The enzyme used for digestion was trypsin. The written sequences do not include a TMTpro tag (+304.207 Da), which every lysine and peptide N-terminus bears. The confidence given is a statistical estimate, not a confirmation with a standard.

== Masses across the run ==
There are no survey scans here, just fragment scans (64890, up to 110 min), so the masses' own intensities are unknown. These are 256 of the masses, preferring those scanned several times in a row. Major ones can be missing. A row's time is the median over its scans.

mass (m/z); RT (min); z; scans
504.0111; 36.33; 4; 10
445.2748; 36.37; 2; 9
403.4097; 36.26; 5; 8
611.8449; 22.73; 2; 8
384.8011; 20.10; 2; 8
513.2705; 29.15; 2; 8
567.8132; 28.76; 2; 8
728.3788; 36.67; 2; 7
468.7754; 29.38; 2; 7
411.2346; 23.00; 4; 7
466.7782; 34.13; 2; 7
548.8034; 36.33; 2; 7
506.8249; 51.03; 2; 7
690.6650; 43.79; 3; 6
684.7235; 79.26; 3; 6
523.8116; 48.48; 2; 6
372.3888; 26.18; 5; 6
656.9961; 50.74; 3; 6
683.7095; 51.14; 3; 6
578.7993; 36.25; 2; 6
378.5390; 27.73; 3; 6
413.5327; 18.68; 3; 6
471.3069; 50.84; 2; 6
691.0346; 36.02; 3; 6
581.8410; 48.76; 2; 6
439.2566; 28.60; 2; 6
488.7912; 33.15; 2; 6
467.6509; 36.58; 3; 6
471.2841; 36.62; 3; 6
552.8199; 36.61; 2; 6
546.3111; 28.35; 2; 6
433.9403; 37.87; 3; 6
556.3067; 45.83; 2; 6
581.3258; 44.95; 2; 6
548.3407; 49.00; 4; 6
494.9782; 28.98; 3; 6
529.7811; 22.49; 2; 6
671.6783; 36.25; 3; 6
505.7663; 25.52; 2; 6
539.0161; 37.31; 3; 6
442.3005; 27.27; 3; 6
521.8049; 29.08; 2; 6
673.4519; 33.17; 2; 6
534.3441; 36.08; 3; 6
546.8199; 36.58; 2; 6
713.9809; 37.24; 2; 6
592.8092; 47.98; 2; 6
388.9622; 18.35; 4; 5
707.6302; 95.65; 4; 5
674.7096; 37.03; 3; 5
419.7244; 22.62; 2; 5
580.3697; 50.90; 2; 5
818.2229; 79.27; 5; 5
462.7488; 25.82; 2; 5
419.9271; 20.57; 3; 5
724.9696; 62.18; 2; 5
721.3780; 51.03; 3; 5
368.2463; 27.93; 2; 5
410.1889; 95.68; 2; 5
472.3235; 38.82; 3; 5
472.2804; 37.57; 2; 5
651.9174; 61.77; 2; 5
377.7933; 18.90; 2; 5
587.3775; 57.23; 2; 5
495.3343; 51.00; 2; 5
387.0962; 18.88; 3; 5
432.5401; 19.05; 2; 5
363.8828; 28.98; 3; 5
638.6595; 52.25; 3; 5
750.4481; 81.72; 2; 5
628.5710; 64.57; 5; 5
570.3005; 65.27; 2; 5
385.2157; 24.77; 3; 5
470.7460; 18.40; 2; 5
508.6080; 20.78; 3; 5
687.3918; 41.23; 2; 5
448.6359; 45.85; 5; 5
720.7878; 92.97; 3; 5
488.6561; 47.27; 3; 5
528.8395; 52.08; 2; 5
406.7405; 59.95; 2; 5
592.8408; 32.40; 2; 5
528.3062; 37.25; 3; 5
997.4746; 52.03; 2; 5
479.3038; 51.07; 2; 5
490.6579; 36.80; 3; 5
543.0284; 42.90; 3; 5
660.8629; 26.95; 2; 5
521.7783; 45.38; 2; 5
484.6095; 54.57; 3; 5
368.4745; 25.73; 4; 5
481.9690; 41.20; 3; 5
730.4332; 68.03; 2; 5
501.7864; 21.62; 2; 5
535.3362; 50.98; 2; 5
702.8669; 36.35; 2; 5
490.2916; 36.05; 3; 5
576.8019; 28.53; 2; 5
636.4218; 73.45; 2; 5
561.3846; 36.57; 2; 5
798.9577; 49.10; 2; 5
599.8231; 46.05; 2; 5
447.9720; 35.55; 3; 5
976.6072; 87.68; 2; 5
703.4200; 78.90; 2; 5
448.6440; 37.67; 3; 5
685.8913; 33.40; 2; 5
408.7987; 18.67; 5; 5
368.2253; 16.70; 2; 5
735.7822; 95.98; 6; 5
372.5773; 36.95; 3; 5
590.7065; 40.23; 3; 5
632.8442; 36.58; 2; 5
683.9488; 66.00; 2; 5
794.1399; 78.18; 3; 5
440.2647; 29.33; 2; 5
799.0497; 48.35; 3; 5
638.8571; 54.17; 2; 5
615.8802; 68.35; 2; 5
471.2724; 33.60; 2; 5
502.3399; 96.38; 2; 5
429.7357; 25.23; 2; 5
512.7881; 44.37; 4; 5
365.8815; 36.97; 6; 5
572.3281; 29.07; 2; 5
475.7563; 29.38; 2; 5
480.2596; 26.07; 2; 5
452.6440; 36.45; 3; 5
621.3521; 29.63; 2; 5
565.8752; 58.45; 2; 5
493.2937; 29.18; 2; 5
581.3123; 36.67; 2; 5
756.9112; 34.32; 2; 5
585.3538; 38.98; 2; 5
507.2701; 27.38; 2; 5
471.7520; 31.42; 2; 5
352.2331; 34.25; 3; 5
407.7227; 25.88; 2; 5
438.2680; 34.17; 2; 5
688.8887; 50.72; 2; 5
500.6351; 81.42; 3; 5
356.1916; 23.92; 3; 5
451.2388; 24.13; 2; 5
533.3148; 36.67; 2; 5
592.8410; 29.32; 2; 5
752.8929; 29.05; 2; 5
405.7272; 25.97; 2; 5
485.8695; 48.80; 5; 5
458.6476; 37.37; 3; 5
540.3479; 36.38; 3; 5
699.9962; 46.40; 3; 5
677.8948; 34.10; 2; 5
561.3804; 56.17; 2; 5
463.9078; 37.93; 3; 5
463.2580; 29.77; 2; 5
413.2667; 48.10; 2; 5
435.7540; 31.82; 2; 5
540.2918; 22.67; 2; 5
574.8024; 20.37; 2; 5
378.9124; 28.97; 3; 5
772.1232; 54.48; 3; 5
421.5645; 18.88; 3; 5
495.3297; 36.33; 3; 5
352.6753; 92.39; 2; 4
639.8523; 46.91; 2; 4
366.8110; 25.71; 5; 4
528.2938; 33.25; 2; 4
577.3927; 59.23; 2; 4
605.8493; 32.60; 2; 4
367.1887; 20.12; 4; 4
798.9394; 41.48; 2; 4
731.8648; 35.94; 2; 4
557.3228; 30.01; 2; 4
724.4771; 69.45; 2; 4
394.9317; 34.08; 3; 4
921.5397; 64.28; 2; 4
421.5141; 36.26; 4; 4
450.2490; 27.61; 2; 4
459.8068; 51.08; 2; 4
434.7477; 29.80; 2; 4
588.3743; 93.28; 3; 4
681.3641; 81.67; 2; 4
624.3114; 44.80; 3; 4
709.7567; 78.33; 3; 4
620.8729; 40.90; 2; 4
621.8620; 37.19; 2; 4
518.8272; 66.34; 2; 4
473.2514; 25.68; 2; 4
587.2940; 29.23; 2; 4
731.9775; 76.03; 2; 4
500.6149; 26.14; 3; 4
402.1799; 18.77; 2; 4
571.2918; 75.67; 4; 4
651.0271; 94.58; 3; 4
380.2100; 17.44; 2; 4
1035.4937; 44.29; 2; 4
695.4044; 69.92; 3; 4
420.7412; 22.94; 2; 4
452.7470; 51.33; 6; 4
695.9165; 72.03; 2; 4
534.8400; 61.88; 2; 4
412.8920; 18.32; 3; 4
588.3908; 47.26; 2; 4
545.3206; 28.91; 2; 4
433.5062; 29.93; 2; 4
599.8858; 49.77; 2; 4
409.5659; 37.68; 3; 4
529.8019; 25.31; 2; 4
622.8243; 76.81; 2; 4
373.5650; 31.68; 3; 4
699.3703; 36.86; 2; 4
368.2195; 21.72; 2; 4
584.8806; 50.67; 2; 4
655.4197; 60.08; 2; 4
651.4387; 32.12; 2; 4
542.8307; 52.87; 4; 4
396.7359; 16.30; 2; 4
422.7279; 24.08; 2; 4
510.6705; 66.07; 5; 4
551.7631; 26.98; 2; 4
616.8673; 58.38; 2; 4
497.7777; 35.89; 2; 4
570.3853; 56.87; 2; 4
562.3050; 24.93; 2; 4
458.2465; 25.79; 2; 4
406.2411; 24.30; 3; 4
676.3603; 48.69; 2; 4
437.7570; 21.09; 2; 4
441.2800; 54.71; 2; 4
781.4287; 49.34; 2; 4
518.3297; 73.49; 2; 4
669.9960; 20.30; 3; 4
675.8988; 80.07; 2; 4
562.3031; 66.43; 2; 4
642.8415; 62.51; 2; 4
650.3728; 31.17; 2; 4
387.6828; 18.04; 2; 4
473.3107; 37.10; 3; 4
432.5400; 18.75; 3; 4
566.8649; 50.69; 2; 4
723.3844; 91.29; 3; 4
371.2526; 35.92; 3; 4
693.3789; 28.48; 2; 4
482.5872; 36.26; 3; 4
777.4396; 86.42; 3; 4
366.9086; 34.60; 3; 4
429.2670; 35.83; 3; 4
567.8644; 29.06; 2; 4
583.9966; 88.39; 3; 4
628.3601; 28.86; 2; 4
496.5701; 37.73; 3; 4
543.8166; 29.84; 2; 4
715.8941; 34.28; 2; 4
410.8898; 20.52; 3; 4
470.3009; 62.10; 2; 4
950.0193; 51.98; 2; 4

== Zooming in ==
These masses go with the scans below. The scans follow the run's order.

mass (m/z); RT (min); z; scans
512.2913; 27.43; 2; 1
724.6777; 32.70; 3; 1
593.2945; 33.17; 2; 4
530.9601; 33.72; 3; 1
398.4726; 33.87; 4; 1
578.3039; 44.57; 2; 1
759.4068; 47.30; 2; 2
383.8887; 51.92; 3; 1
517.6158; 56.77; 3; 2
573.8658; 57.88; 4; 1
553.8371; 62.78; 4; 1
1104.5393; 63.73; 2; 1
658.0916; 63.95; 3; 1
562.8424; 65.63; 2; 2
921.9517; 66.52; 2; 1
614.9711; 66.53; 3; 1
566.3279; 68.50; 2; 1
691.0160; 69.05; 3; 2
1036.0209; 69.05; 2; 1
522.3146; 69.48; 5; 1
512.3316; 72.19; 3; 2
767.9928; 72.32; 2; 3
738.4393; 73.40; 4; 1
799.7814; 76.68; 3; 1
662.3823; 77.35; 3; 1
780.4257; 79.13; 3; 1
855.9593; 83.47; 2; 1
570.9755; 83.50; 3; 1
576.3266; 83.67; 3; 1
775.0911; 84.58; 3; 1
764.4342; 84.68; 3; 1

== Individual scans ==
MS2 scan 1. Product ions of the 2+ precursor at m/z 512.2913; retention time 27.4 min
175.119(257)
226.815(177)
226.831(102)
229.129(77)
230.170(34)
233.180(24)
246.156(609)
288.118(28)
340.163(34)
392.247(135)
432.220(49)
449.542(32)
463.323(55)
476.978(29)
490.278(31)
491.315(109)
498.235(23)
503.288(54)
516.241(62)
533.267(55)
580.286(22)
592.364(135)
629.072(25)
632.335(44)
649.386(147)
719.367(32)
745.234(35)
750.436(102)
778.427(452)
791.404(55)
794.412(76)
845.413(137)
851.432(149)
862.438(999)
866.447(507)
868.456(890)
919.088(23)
Peak assignments:
175.119	y1
229.129	y2-NH3
246.156	y2
288.118	internal TGE
392.247	b1
432.220	y4
463.323	a2
491.315	b2
503.288	parent-H2O++
516.241	y5-NH3
533.267	y5
592.364	b3
632.335	y6
649.386	b4
750.436	a5
778.427	b5
Ranking:
1. SVTGEAR: 0.99

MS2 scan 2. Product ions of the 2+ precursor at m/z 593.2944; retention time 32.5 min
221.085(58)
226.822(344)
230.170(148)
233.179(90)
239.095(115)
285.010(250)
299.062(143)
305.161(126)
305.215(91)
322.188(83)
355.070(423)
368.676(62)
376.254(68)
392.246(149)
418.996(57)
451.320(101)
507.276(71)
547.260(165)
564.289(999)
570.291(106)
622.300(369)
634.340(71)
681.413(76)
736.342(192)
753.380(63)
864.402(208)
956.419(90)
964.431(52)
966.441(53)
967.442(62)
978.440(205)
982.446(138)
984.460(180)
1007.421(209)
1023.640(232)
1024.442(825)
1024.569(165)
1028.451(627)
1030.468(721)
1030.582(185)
Peak assignments:
305.161	y2-NH3
305.215	tag ion
322.188	y2
392.246	b1
507.276	b2
547.260	y4-NH3
564.289	y4
622.300	b3
736.342	b4
864.402	b5
Ranking:
1. SS(fo)DNQFR: 0.85
2. another sequence or form: 0.15

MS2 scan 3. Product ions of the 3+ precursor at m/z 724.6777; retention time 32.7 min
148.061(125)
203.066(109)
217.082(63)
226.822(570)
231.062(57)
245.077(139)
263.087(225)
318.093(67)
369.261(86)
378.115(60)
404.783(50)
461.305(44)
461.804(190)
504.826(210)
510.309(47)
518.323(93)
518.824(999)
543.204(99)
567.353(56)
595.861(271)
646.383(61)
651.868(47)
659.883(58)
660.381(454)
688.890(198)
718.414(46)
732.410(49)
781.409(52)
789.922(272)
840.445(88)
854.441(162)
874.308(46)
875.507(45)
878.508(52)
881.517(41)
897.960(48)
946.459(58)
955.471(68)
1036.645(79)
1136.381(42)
Peak assignments:
148.061	y1
203.066	internal SD
217.082	internal ES
231.062	internal DD
245.077	y2-H2O
263.087	y2
318.093	internal SDD
369.261	b1++
378.115	y3
404.783	b2++
461.804	b3++
510.309	b4-NH3++
518.824	b4++
543.204	internal PGEGSD
567.353	b5++
595.861	b6++
651.868	b7-NH3++
660.381	b7++
688.890	b8++
732.410	b9++
781.409	b10-NH3++
789.922	b10++
854.441	b11++
897.960	b12++
946.459	b13-H2O++
955.471	b13++
1036.645	b4
1136.381	y11
Ranking:
1. KANNPGEGSDESDDE: 0.99

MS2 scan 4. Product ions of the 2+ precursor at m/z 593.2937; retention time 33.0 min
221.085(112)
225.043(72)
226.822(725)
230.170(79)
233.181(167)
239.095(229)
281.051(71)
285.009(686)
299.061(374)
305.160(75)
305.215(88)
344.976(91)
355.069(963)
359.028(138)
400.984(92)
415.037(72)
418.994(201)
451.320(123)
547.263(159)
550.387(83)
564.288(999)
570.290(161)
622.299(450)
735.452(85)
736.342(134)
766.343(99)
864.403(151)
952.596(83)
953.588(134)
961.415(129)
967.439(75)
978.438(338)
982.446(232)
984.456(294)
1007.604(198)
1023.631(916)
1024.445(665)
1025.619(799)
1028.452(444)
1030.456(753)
Same precursor as scan 2 and at about the same time. A modification may sit on another residue here, which would move the fragments between the two sites. Shared peaks include that scan's b3, b4, b5 and y4.
Peak assignments:
305.160	y2-NH3
305.215	tag ion
547.263	y4-NH3
564.288	y4
622.299	b3
736.342	b4
766.343	y6
864.403	b5
Ranking:
1. S(fo)SDNQFR: 0.80
2. SS(fo)DNQFR: 0.10

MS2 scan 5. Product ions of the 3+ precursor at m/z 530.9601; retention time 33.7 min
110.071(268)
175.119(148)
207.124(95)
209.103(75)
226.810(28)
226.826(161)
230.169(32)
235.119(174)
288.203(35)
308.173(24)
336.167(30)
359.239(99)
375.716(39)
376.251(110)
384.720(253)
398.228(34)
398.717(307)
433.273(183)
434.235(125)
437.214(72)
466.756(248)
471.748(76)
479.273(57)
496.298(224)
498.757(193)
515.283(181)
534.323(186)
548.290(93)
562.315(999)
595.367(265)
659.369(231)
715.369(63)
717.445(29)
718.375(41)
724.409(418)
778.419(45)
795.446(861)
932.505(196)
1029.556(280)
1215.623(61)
Peak assignments:
110.071	imm H
175.119	y1
207.124	internal PH-CO
209.103	internal HA
235.119	internal PH
288.203	y2
308.173	internal VHA
359.239	y3
376.251	b1
398.228	y7++
398.717	b5++
433.273	b2
434.235	b6++
437.214	internal HAEV
466.756	y8++
479.273	y4-NH3
496.298	y4
498.757	b7++
515.283	y9++
534.323	a3
548.290	b8++
562.315	b3
595.367	y5
659.369	b4
724.409	y6
778.419	b5-H2O
795.446	y7
932.505	y8
1029.556	y9
1215.623	y11
Ranking:
1. AGEPHAEVHALR: 0.99

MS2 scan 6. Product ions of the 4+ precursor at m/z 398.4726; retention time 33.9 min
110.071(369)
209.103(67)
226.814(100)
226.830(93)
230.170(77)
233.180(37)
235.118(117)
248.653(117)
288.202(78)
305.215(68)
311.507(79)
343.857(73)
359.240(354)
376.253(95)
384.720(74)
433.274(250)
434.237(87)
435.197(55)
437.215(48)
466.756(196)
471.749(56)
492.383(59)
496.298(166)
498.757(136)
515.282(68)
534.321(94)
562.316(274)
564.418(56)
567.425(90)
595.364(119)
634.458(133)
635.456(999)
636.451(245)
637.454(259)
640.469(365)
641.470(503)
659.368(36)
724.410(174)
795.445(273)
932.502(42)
Same neutral mass as scan 5, in a different charge state and at about the same time. Shared peaks include that scan's y3, y4, y5, y6, y7, y8, y8++ and y9++.
Peak assignments:
110.071	imm H
209.103	internal HA
235.118	internal PH
248.653	y4++
288.202	y2
305.215	tag ion
311.507	y8+++
343.857	y9+++
359.240	y3
376.253	b1
433.274	b2
434.237	b6++
435.197	internal EPHA
437.215	internal HAEV
466.756	y8++
496.298	y4
498.757	b7++
515.282	y9++
534.321	a3
562.316	b3
595.364	y5
659.368	b4
724.410	y6
795.445	y7
932.502	y8
Ranking:
1. AGEPHAEVHALR: 0.99

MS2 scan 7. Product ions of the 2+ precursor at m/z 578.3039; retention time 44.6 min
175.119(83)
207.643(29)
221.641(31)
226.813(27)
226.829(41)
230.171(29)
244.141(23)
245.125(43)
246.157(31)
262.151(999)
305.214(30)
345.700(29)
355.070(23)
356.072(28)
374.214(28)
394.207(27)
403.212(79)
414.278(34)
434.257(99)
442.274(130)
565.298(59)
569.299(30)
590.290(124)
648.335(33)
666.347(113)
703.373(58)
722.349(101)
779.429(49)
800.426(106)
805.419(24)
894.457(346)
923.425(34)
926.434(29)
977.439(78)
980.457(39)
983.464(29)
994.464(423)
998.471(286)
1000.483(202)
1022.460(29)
Peak assignments:
175.119	y1
244.141	y2-H2O
245.125	y2-NH3
262.151	y2
305.214	tag ion
434.257	b1
565.298	b2
569.299	parent-H2O++
648.335	b3-H2O
666.347	b3
722.349	y6
779.429	b4
894.457	b5
Ranking:
1. EMTLDSR: 0.99
Probable second peptide in the scan: HFTDEPISEAQR, 3+, precursor 578.63. Ions: y3 374.214, y5 590.290, y6 703.373, y7 800.426, b4 805.419

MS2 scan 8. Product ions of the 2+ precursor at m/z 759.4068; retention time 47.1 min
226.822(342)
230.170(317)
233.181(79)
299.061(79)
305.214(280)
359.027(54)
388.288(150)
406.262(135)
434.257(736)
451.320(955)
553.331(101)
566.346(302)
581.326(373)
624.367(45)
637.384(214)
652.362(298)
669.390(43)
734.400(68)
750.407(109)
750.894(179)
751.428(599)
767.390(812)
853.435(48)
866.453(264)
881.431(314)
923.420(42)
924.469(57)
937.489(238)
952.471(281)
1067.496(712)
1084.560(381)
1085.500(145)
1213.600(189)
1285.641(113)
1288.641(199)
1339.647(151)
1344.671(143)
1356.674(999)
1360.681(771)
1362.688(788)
Peak assignments:
305.214	tag ion
406.262	a1
434.257	b1
451.320	y1
553.331	a2
566.346	y2
581.326	b2
624.367	a3
637.384	y3
652.362	b3
734.400	y4-NH3
750.407	parent-H2O++
750.894	parent-NH3++
751.428	y4
767.390	b4
853.435	a5
866.453	y5
881.431	b5
924.469	a6
937.489	y6
952.471	b6
1067.496	b7
1084.560	y7
Ranking:
1. EFADNADK: 0.99

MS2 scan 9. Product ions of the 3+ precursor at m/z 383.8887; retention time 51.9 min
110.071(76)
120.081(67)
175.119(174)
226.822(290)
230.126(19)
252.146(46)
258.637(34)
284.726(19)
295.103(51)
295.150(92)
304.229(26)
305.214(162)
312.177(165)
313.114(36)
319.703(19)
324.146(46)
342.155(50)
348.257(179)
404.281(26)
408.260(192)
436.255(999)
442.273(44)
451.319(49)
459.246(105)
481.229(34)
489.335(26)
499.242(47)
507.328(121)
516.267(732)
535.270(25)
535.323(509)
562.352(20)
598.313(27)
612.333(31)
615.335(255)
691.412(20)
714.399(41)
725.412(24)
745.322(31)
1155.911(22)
Peak assignments:
110.071	imm H
120.081	imm F
175.119	y1
230.126	y3++
258.637	y4++
295.150	y2-NH3
305.214	tag ion
312.177	y2
342.155	internal GFH
408.260	a1
436.255	b1
459.246	y3
499.242	y4-NH3
507.328	a2
516.267	y4
535.323	b2
598.313	y5-NH3
615.335	y5
691.412	b4
714.399	y6
Ranking:
1. MVVGFHR: 0.99

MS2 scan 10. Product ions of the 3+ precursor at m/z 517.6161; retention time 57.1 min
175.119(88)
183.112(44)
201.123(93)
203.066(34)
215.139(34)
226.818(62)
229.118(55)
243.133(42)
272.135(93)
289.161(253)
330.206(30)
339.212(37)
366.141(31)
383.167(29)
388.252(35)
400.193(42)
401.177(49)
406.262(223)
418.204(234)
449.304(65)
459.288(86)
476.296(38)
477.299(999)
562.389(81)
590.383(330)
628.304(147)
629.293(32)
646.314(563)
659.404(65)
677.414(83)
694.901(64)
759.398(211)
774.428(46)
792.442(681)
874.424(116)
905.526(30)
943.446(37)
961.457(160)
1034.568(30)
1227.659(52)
Peak assignments:
175.119	y1
183.112	internal IS-H2O
201.123	internal IS
203.066	internal SD
215.139	internal LE-CO
229.118	internal DL
243.133	internal LE
272.135	y2-NH3
289.161	y2
400.193	y3-H2O
401.177	y3-NH3
406.262	b1
418.204	y3
449.304	a2
459.288	b2-H2O
477.299	b2
562.389	a3
590.383	b3
628.304	y5-H2O
629.293	y5-NH3
646.314	y5
659.404	b4-H2O
677.414	b4
759.398	y6
774.428	b5-H2O
792.442	b5
874.424	y7
905.526	b6
943.446	y8-H2O
961.457	y8
1034.568	b7
Ranking:
1. TAISDLEVENR: 0.99

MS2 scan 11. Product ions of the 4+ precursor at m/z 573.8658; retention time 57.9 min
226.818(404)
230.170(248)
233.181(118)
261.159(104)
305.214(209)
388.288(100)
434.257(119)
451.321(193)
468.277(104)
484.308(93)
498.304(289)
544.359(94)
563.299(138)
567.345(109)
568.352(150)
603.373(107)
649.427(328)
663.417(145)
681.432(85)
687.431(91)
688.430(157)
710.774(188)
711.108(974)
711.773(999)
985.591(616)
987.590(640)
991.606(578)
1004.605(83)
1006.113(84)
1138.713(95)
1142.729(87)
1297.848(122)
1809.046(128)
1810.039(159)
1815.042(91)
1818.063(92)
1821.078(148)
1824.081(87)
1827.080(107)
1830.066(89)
Peak assignments:
305.214	tag ion
434.257	b1
451.321	y1
498.304	b3++
544.359	y4++
563.299	b2
603.373	b5++
649.427	y6++
1297.848	y6
Ranking:
1. EEKPLFGKK: 0.99

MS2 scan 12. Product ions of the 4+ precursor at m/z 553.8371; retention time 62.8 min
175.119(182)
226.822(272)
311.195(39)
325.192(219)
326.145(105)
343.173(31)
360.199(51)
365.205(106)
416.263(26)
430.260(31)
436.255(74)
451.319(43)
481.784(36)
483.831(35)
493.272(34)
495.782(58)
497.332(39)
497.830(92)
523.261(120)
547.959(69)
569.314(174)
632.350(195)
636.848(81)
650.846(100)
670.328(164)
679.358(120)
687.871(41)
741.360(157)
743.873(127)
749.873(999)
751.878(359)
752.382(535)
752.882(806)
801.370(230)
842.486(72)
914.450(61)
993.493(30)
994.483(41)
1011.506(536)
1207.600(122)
Peak assignments: no assignments
Ranking: no confident match
Several fragments fit a peptide of similar m/z: MGRPLMFYGQR, 3+, precursor 553.96. Ions: y1 175.119, y3 360.199, b2 493.272, y4 523.261, y5 670.328, y6 801.370, y7 914.450, y8 1011.506

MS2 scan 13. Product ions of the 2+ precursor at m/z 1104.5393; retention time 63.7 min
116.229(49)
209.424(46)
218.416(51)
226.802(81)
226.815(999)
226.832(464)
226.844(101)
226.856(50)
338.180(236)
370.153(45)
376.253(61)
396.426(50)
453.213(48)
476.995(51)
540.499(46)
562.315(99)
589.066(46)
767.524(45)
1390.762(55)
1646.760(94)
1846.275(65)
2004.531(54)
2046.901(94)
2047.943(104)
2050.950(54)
Peak assignments:
338.180	y2
376.253	b1
453.213	y3
562.315	b3
1390.762	b12
1646.760	y15
Ranking:
1. AADGSTVAQTALSYDDYR: 0.90

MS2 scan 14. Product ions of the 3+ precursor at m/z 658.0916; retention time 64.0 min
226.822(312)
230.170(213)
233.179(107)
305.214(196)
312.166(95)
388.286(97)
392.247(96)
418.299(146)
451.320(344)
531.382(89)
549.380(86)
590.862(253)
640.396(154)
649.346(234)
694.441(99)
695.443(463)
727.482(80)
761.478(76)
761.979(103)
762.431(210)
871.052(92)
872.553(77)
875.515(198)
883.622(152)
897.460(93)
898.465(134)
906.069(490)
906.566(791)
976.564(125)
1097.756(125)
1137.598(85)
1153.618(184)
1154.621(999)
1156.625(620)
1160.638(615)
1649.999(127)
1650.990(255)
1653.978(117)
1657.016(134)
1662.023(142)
Peak assignments:
305.214	tag ion
392.247	b1
451.320	y1
549.380	y4++
649.346	b3
761.478	b8++
761.979	b8++ M+1
762.431	b4
875.515	b5
883.622	y2
976.564	b6
1097.756	y4
Ranking:
1. SQELLTIKK: 0.99

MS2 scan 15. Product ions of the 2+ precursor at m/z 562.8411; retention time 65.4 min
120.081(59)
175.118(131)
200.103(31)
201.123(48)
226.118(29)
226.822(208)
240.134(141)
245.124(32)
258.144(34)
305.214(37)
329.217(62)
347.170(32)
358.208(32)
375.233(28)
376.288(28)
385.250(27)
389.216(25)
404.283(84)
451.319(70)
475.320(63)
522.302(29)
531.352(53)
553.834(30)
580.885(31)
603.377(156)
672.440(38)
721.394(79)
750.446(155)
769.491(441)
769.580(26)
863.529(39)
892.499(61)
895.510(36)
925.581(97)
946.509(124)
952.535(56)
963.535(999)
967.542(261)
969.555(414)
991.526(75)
Peak assignments:
120.081	imm F
175.118	y1
245.124	y2-NH3
305.214	tag ion
347.170	internal AQF
358.208	y3-NH3
375.233	y3
376.288	a1
389.216	internal QFL
404.283	b1
475.320	b2
522.302	y4
553.834	parent-H2O++
603.377	b3
721.394	y6
750.446	b4
863.529	b5
Ranking:
1. VAQFLSR: 0.99

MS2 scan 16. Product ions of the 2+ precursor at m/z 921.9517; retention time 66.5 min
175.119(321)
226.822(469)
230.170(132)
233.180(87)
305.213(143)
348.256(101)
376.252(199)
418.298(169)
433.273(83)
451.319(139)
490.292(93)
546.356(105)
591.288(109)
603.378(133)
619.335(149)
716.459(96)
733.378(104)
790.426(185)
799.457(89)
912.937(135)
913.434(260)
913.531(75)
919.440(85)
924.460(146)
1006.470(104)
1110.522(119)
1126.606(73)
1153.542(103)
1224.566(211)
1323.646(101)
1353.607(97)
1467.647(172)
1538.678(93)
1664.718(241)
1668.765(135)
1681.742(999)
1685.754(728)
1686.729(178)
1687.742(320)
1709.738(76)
Peak assignments:
175.119	y1
305.213	tag ion
348.256	a1
376.252	b1
490.292	b2
591.288	y5
619.335	b3
733.378	b4
912.937	parent-H2O++
913.434	parent-NH3++
919.440	b6
924.460	y8
1006.470	b7
1110.522	y10
1153.542	b8
1224.566	y11
1323.646	b10
1353.607	y12
1467.647	y13
Ranking:
1. ANENGESFVAMVDR: 0.99

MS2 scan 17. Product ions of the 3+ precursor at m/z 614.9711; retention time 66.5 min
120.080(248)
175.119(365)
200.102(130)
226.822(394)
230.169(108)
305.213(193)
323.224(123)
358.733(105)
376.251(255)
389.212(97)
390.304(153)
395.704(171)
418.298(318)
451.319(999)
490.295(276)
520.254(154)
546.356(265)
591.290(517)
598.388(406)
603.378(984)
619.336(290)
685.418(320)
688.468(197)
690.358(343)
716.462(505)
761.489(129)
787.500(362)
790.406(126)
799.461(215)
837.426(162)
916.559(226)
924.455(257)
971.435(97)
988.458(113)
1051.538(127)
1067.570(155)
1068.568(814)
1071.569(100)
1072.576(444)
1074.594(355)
Same neutral mass as scan 16, at another charge and at about the same time. Shared peaks include that scan's b1, b2, b3, y1, y5 and y8.
Peak assignments:
120.080	imm F
175.119	y1
305.213	tag ion
376.251	b1
389.212	y3
490.295	b2
520.254	y4
591.290	y5
619.336	b3
690.358	y6
790.406	b5
837.426	y7
924.455	y8
988.458	b7-H2O
Ranking:
1. ANENGESFVAMVDR: 0.99
Probable second peptide in the scan: LQGIAQQNSFK, 3+, precursor 614.70. Ions: y1 451.319, b2 546.356, y2 598.388, b3 603.378, y3 685.418, b4 716.462, b5 787.500, y4 799.461

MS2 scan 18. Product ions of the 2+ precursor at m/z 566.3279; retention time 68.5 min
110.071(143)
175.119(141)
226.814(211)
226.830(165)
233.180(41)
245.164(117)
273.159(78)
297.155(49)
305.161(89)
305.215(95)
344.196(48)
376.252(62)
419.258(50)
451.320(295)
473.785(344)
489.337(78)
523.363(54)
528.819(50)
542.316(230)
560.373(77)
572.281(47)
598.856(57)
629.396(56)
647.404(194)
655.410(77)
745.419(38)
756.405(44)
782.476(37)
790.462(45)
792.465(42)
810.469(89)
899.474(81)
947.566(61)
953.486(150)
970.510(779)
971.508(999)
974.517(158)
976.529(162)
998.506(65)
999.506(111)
Peak assignments:
175.119	y1
305.161	y2-NH3
305.215	tag ion
376.252	b1
489.337	b2
560.373	b3
572.281	y4
629.396	b4-H2O
647.404	b4
756.405	y6
782.476	a5
792.465	b5-H2O
810.469	b5
Ranking:
1. ALASYFR: 0.99

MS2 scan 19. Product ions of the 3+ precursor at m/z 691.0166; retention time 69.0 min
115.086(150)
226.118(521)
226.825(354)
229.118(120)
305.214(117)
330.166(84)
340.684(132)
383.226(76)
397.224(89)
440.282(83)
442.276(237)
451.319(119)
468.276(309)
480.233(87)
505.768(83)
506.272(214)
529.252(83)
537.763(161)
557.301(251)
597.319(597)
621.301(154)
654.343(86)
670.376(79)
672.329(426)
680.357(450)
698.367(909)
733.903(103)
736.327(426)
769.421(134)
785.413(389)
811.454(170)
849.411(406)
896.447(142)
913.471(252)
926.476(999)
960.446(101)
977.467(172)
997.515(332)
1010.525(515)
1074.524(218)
Peak assignments:
226.118	internal PQ
229.118	internal ID
305.214	tag ion
330.166	internal TID
440.282	a1
442.276	y4-CH4SO
468.276	b1
480.233	y8-H2O++
505.768	y9-CH4SO++
506.272	y4
529.252	y9-NH3++
537.763	y9++
557.301	y5-CH4SO
597.319	b2
621.301	y5
670.376	a3
672.329	y6-CH4SO
680.357	b3-H2O
698.367	b3
736.327	y6
785.413	y7-CH4SO
811.454	b4
849.411	y7
913.471	y8-CH4SO
926.476	b5
960.446	y8-NH3
977.467	y8
997.515	b6
1010.525	y9-CH4SO
1074.524	y9
Ranking:
1. YETIDAPQIDDLM(ox)AR: 0.99

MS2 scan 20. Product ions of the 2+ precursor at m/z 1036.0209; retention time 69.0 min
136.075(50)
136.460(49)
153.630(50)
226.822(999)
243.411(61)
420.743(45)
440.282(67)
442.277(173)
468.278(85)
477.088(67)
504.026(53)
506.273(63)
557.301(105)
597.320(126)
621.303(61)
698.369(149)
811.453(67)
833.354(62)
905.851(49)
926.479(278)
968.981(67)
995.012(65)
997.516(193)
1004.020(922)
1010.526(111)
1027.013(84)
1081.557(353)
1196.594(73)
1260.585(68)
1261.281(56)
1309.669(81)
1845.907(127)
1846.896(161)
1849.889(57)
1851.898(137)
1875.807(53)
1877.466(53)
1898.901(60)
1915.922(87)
Same neutral mass as scan 19, in a different charge state and at about the same time. Recurring here: scan 19's b1, b2, b3, b4, b5, b6, y4 and y5.
Peak assignments:
136.075	imm Y
440.282	a1
442.277	y4-CH4SO
468.278	b1
506.273	y4
557.301	y5-CH4SO
597.320	b2
621.303	y5
698.369	b3
811.453	b4
926.479	b5
997.516	b6
1004.020	parent-CH4SO++
1010.526	y9-CH4SO
1027.013	parent-H2O++
1081.557	y10-CH4SO
1196.594	y11-CH4SO
1260.585	y11
1309.669	y12-CH4SO
Ranking:
1. YETIDAPQIDDLM(ox)AR: 0.99

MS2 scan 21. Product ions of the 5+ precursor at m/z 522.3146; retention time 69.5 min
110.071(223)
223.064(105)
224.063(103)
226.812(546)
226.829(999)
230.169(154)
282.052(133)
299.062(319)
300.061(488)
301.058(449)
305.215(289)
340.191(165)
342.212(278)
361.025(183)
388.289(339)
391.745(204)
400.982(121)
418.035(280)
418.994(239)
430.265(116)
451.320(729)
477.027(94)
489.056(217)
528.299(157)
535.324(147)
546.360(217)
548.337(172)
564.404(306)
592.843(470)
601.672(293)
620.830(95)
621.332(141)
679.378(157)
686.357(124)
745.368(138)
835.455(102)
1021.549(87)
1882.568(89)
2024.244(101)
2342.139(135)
Peak assignments:
110.071	imm H
305.215	tag ion
342.212	b4++
391.745	b5++
451.320	y1
528.299	b7++
546.360	b3
564.404	y2
601.672	b11+++
621.332	b9++
Ranking:
1. VAAHVWSADEKLQLK: 0.99

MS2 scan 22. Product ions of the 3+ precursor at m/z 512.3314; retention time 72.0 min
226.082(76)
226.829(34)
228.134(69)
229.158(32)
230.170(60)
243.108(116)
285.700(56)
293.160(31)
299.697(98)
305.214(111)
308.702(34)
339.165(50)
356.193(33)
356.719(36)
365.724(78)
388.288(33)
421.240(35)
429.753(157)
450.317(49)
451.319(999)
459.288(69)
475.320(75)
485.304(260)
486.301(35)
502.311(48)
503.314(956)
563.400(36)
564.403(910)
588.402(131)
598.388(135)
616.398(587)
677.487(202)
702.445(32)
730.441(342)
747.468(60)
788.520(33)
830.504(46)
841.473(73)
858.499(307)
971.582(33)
Peak assignments:
228.134	internal IN
243.108	internal NQ
305.214	tag ion
356.193	internal INQ
451.319	y1
475.320	a2
485.304	b2-H2O
503.314	b2
564.403	y2
588.402	a3
598.388	b3-H2O
616.398	b3
677.487	y3
702.445	a4
730.441	b4
788.520	y4-NH3
830.504	a5
841.473	b5-NH3
858.499	b5
971.582	b6
Ranking:
1. PTINQLIK: 0.99

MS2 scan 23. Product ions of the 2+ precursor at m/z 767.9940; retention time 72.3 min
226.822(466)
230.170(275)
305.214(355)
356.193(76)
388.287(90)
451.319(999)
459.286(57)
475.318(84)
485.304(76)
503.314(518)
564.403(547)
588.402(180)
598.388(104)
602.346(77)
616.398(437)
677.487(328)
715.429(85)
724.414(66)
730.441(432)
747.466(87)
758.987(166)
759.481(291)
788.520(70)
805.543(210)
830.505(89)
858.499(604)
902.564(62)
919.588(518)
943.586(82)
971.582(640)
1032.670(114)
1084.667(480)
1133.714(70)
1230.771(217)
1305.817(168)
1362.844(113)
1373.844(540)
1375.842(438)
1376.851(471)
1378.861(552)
Same neutral mass as scan 22, in a different charge state and at about the same time. The peaks in common include that scan's b2, b3, b4, b5, b6, y1, y2 and y3.
Peak assignments:
305.214	tag ion
356.193	internal INQ
451.319	y1
475.318	a2
485.304	b2-H2O
503.314	b2
564.403	y2
588.402	a3
598.388	b3-H2O
616.398	b3
677.487	y3
730.441	b4
758.987	parent-H2O++
759.481	parent-NH3++
788.520	y4-NH3
805.543	y4
830.505	a5
858.499	b5
902.564	y5-NH3
919.588	y5
943.586	a6
971.582	b6
1032.670	y6
1084.667	b7
1133.714	y7
Ranking:
1. PTINQLIK: 0.99

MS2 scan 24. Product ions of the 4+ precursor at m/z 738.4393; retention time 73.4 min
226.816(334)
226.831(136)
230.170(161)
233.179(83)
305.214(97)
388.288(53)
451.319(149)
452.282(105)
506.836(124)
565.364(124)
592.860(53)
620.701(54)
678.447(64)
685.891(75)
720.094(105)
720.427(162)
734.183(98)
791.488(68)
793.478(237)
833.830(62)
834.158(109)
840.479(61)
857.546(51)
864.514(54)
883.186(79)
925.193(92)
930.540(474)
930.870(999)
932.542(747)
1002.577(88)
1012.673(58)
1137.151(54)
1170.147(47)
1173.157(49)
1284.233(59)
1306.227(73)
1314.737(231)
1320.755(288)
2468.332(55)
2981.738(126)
Peak assignments:
305.214	tag ion
451.319	y1
452.282	b1
506.836	y3++
565.364	b2
592.860	y5++
620.701	y9+++
678.447	b3
685.891	y7++
720.094	y12+++
720.427	y12+++ M+1
734.183	parent-NH3++++
793.478	b4
833.830	y15+++
834.158	y15+++ M+1
864.514	b5
1012.673	y3
1137.151	y13++
Ranking:
1. FLLDANLGKGEGDKEK: 0.99

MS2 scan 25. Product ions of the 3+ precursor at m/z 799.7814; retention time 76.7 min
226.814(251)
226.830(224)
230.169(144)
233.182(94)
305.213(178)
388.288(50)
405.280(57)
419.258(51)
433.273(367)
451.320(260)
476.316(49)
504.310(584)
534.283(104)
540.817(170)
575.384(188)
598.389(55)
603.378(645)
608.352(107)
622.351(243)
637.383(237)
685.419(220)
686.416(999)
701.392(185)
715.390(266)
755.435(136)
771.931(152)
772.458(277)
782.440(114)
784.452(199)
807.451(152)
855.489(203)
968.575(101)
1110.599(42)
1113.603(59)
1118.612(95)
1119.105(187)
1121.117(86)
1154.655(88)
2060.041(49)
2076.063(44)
Peak assignments:
305.213	tag ion
419.258	b1
451.320	y1
534.283	b2
540.817	b4++
622.351	b5++
637.383	y3
715.390	b6++
771.931	b7++
784.452	y4
807.451	b8++
855.489	y5
968.575	y6
1154.655	y7
Ranking:
1. NDKNYWLAFGEK: 0.99

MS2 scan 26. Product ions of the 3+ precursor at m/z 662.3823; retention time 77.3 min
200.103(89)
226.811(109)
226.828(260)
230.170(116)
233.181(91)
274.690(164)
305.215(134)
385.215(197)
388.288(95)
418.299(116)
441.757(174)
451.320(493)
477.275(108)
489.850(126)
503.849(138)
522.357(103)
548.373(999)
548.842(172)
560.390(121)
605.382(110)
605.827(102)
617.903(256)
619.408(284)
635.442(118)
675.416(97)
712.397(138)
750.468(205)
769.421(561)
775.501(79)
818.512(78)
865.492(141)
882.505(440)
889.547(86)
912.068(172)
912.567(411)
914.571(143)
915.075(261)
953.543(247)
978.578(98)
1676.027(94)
Peak assignments:
200.103	internal AQ
274.690	y2++
305.215	tag ion
451.320	y1
548.373	y2
619.408	y3
712.397	b3
769.421	b4
775.501	y5
818.512	b5-CH4SO
882.505	b5
889.547	b6-CH4SO
953.543	b6
Ranking:
1. M(ox)LFGLAQEGVAPK: 0.99

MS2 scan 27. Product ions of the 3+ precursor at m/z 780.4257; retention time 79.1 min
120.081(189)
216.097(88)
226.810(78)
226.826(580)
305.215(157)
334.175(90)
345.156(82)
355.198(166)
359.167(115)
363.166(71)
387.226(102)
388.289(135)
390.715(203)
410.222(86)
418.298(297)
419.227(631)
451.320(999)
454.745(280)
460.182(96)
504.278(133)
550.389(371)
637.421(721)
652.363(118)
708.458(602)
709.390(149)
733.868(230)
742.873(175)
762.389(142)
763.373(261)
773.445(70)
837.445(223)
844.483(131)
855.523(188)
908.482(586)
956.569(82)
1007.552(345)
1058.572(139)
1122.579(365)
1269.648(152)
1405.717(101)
Peak assignments:
120.081	imm F
216.097	internal NT
305.215	tag ion
345.156	internal FNT-H2O
363.166	internal FNT
418.298	b1
451.320	y1
550.389	y2
637.421	y3
652.363	b3
708.458	y4
709.390	b4
773.445	b6-CH4SO
837.445	b6
844.483	b7-CH4SO
855.523	y5
908.482	b7
956.569	y6
1007.552	b8
1122.579	b9
1269.648	b10
Ranking:
1. ISM(ox)GAGAVDFNTFASVK: 0.99

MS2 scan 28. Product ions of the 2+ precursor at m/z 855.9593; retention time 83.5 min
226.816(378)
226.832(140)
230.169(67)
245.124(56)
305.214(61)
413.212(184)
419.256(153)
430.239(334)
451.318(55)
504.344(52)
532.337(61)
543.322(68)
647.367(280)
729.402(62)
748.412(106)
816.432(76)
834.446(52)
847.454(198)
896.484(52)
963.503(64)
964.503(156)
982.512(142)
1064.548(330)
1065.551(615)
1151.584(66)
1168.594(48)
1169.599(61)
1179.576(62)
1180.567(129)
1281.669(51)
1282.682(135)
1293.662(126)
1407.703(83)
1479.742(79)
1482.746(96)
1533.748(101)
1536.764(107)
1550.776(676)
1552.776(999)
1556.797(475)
Peak assignments:
245.124	y2-NH3
305.214	tag ion
413.212	y4-NH3
419.256	b1
430.239	y4
504.344	a2
532.337	b2
543.322	y5
647.367	b3
729.402	y6
748.412	b4
816.432	y7
963.503	y8
964.503	b6-H2O
982.512	b6
1064.548	y9
1168.594	b7
1169.599	b7 M+1
1179.576	y10
1281.669	b8
Ranking:
1. NLDTFSWLPASR: 0.99

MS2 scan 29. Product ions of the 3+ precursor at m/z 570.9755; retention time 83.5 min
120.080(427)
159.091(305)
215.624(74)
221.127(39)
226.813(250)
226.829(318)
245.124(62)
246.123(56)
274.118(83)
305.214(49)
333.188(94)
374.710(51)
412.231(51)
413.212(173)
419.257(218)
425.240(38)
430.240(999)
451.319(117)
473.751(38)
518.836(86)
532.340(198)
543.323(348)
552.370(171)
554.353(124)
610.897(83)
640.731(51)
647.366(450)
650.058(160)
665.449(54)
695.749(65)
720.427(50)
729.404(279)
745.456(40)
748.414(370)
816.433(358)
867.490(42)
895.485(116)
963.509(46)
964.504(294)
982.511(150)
The same neutral mass as scan 28, in a different charge state and at about the same time. Shared peaks include that scan's b3, b4, b6, y4, y5, y6, y7 and y8.
Peak assignments:
120.080	imm F
159.091	imm W
215.624	y4++
245.124	y2-NH3
246.123	internal SW-CO
274.118	internal SW
305.214	tag ion
333.188	y3
412.231	y4-H2O
413.212	y4-NH3
419.257	b1
430.240	y4
532.340	b2
543.323	y5
647.366	b3
729.404	y6
748.414	b4
816.433	y7
867.490	a5
895.485	b5
963.509	y8
964.504	b6-H2O
982.511	b6
Ranking:
1. NLDTFSWLPASR: 0.99

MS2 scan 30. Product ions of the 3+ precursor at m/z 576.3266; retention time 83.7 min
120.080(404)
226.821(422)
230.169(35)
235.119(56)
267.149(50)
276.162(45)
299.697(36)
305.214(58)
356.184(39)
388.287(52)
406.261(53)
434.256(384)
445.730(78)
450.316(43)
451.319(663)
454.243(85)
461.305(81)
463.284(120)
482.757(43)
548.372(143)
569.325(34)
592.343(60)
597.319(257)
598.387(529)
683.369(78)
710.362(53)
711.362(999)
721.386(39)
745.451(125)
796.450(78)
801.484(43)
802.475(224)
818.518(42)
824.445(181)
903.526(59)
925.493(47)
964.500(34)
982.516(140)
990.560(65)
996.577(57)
Peak assignments:
120.080	imm F
299.697	y2++
305.214	tag ion
406.261	a1
434.256	b1
451.319	y1
569.325	a2
597.319	b2
598.387	y2
683.369	a3
711.362	b3
745.451	y3
796.450	a4
802.475	y4
824.445	b4
903.526	y5
925.493	b5
964.500	b6-H2O
982.516	b6
Ranking:
1. EYNLTGFFK: 0.99

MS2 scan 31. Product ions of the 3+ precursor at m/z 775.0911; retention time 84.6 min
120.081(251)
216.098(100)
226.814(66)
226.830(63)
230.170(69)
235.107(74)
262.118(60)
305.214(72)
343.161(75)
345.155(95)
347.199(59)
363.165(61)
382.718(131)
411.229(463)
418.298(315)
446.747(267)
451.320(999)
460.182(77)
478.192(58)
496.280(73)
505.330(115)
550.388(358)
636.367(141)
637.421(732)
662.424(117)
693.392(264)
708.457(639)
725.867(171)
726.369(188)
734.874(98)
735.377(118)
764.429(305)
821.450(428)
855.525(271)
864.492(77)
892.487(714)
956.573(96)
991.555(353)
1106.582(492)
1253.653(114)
Compared with scan 27, this peptide measures about 16.00 Da lighter. The peaks in common include that scan's b1, y1, y2, y3, y4, y5 and y6. Shifted by that mass: scan 27's b3 to 636.367, b4 to 693.392, b6 to 821.450, b7 to 892.487, b8 to 991.555.
Peak assignments:
120.081	imm F
216.098	internal NT
262.118	internal FN
305.214	tag ion
343.161	internal GAVD
345.155	internal FNT-H2O
363.165	internal FNT
418.298	b1
451.320	y1
478.192	internal DFNT
505.330	b2
550.388	y2
636.367	b3
637.421	y3
693.392	b4
708.457	y4
764.429	b5
821.450	b6
855.525	y5
864.492	a7
892.487	b7
956.573	y6
991.555	b8
1106.582	b9
1253.653	b10
Ranking:
1. ISMGAGAVDFNTFASVK: 0.99

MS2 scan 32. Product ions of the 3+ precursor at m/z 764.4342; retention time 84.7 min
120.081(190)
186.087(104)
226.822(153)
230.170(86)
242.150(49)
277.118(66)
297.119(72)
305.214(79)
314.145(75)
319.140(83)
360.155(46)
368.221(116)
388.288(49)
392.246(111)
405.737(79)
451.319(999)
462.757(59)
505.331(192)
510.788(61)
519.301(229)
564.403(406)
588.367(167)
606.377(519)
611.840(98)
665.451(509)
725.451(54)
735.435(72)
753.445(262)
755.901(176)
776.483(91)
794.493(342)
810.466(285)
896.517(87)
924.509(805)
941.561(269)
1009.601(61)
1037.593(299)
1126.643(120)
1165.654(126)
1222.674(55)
Peak assignments:
120.081	imm F
186.087	internal QG
242.150	internal LQ
277.118	internal FE
305.214	tag ion
314.145	internal QGQ
319.140	internal FGN
392.246	b1
451.319	y1
505.331	b2
564.403	y2
588.367	b3-H2O
606.377	b3
665.451	y3
725.451	a4
735.435	b4-H2O
753.445	b4
776.483	y4-H2O
794.493	y4
810.466	b5
896.517	a6
924.509	b6
941.561	y5
1009.601	a7
1037.593	b7
1126.643	y7
1165.654	b8
1222.674	b9
Ranking:
1. SLTFGNLQGQFETLK: 0.99

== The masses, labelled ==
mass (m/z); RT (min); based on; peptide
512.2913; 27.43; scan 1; SVTGEAR
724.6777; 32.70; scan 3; KANNPGEGSDESDDE
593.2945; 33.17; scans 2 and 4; SS(fo)DNQFR
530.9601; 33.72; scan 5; AGEPHAEVHALR
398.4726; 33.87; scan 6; AGEPHAEVHALR
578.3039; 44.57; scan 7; EMTLDSR
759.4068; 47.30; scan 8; EFADNADK
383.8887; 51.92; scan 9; MVVGFHR
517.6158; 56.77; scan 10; TAISDLEVENR
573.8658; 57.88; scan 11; EEKPLFGKK
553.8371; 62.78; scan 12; unassigned
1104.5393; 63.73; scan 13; AADGSTVAQTALSYDDYR
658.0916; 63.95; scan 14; SQELLTIKK
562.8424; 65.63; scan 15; VAQFLSR
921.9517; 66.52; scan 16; ANENGESFVAMVDR
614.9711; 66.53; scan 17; ANENGESFVAMVDR
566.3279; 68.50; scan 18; ALASYFR
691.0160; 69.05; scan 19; YETIDAPQIDDLM(ox)AR
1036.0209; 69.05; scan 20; YETIDAPQIDDLM(ox)AR
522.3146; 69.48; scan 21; VAAHVWSADEKLQLK
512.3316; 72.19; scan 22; PTINQLIK
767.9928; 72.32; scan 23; PTINQLIK
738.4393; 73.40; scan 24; FLLDANLGKGEGDKEK
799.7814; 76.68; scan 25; NDKNYWLAFGEK
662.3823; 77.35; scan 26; M(ox)LFGLAQEGVAPK
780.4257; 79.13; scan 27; ISM(ox)GAGAVDFNTFASVK
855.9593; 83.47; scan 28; NLDTFSWLPASR
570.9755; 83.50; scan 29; NLDTFSWLPASR
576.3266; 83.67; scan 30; EYNLTGFFK
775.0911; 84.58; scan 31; ISMGAGAVDFNTFASVK
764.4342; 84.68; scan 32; SLTFGNLQGQFETLK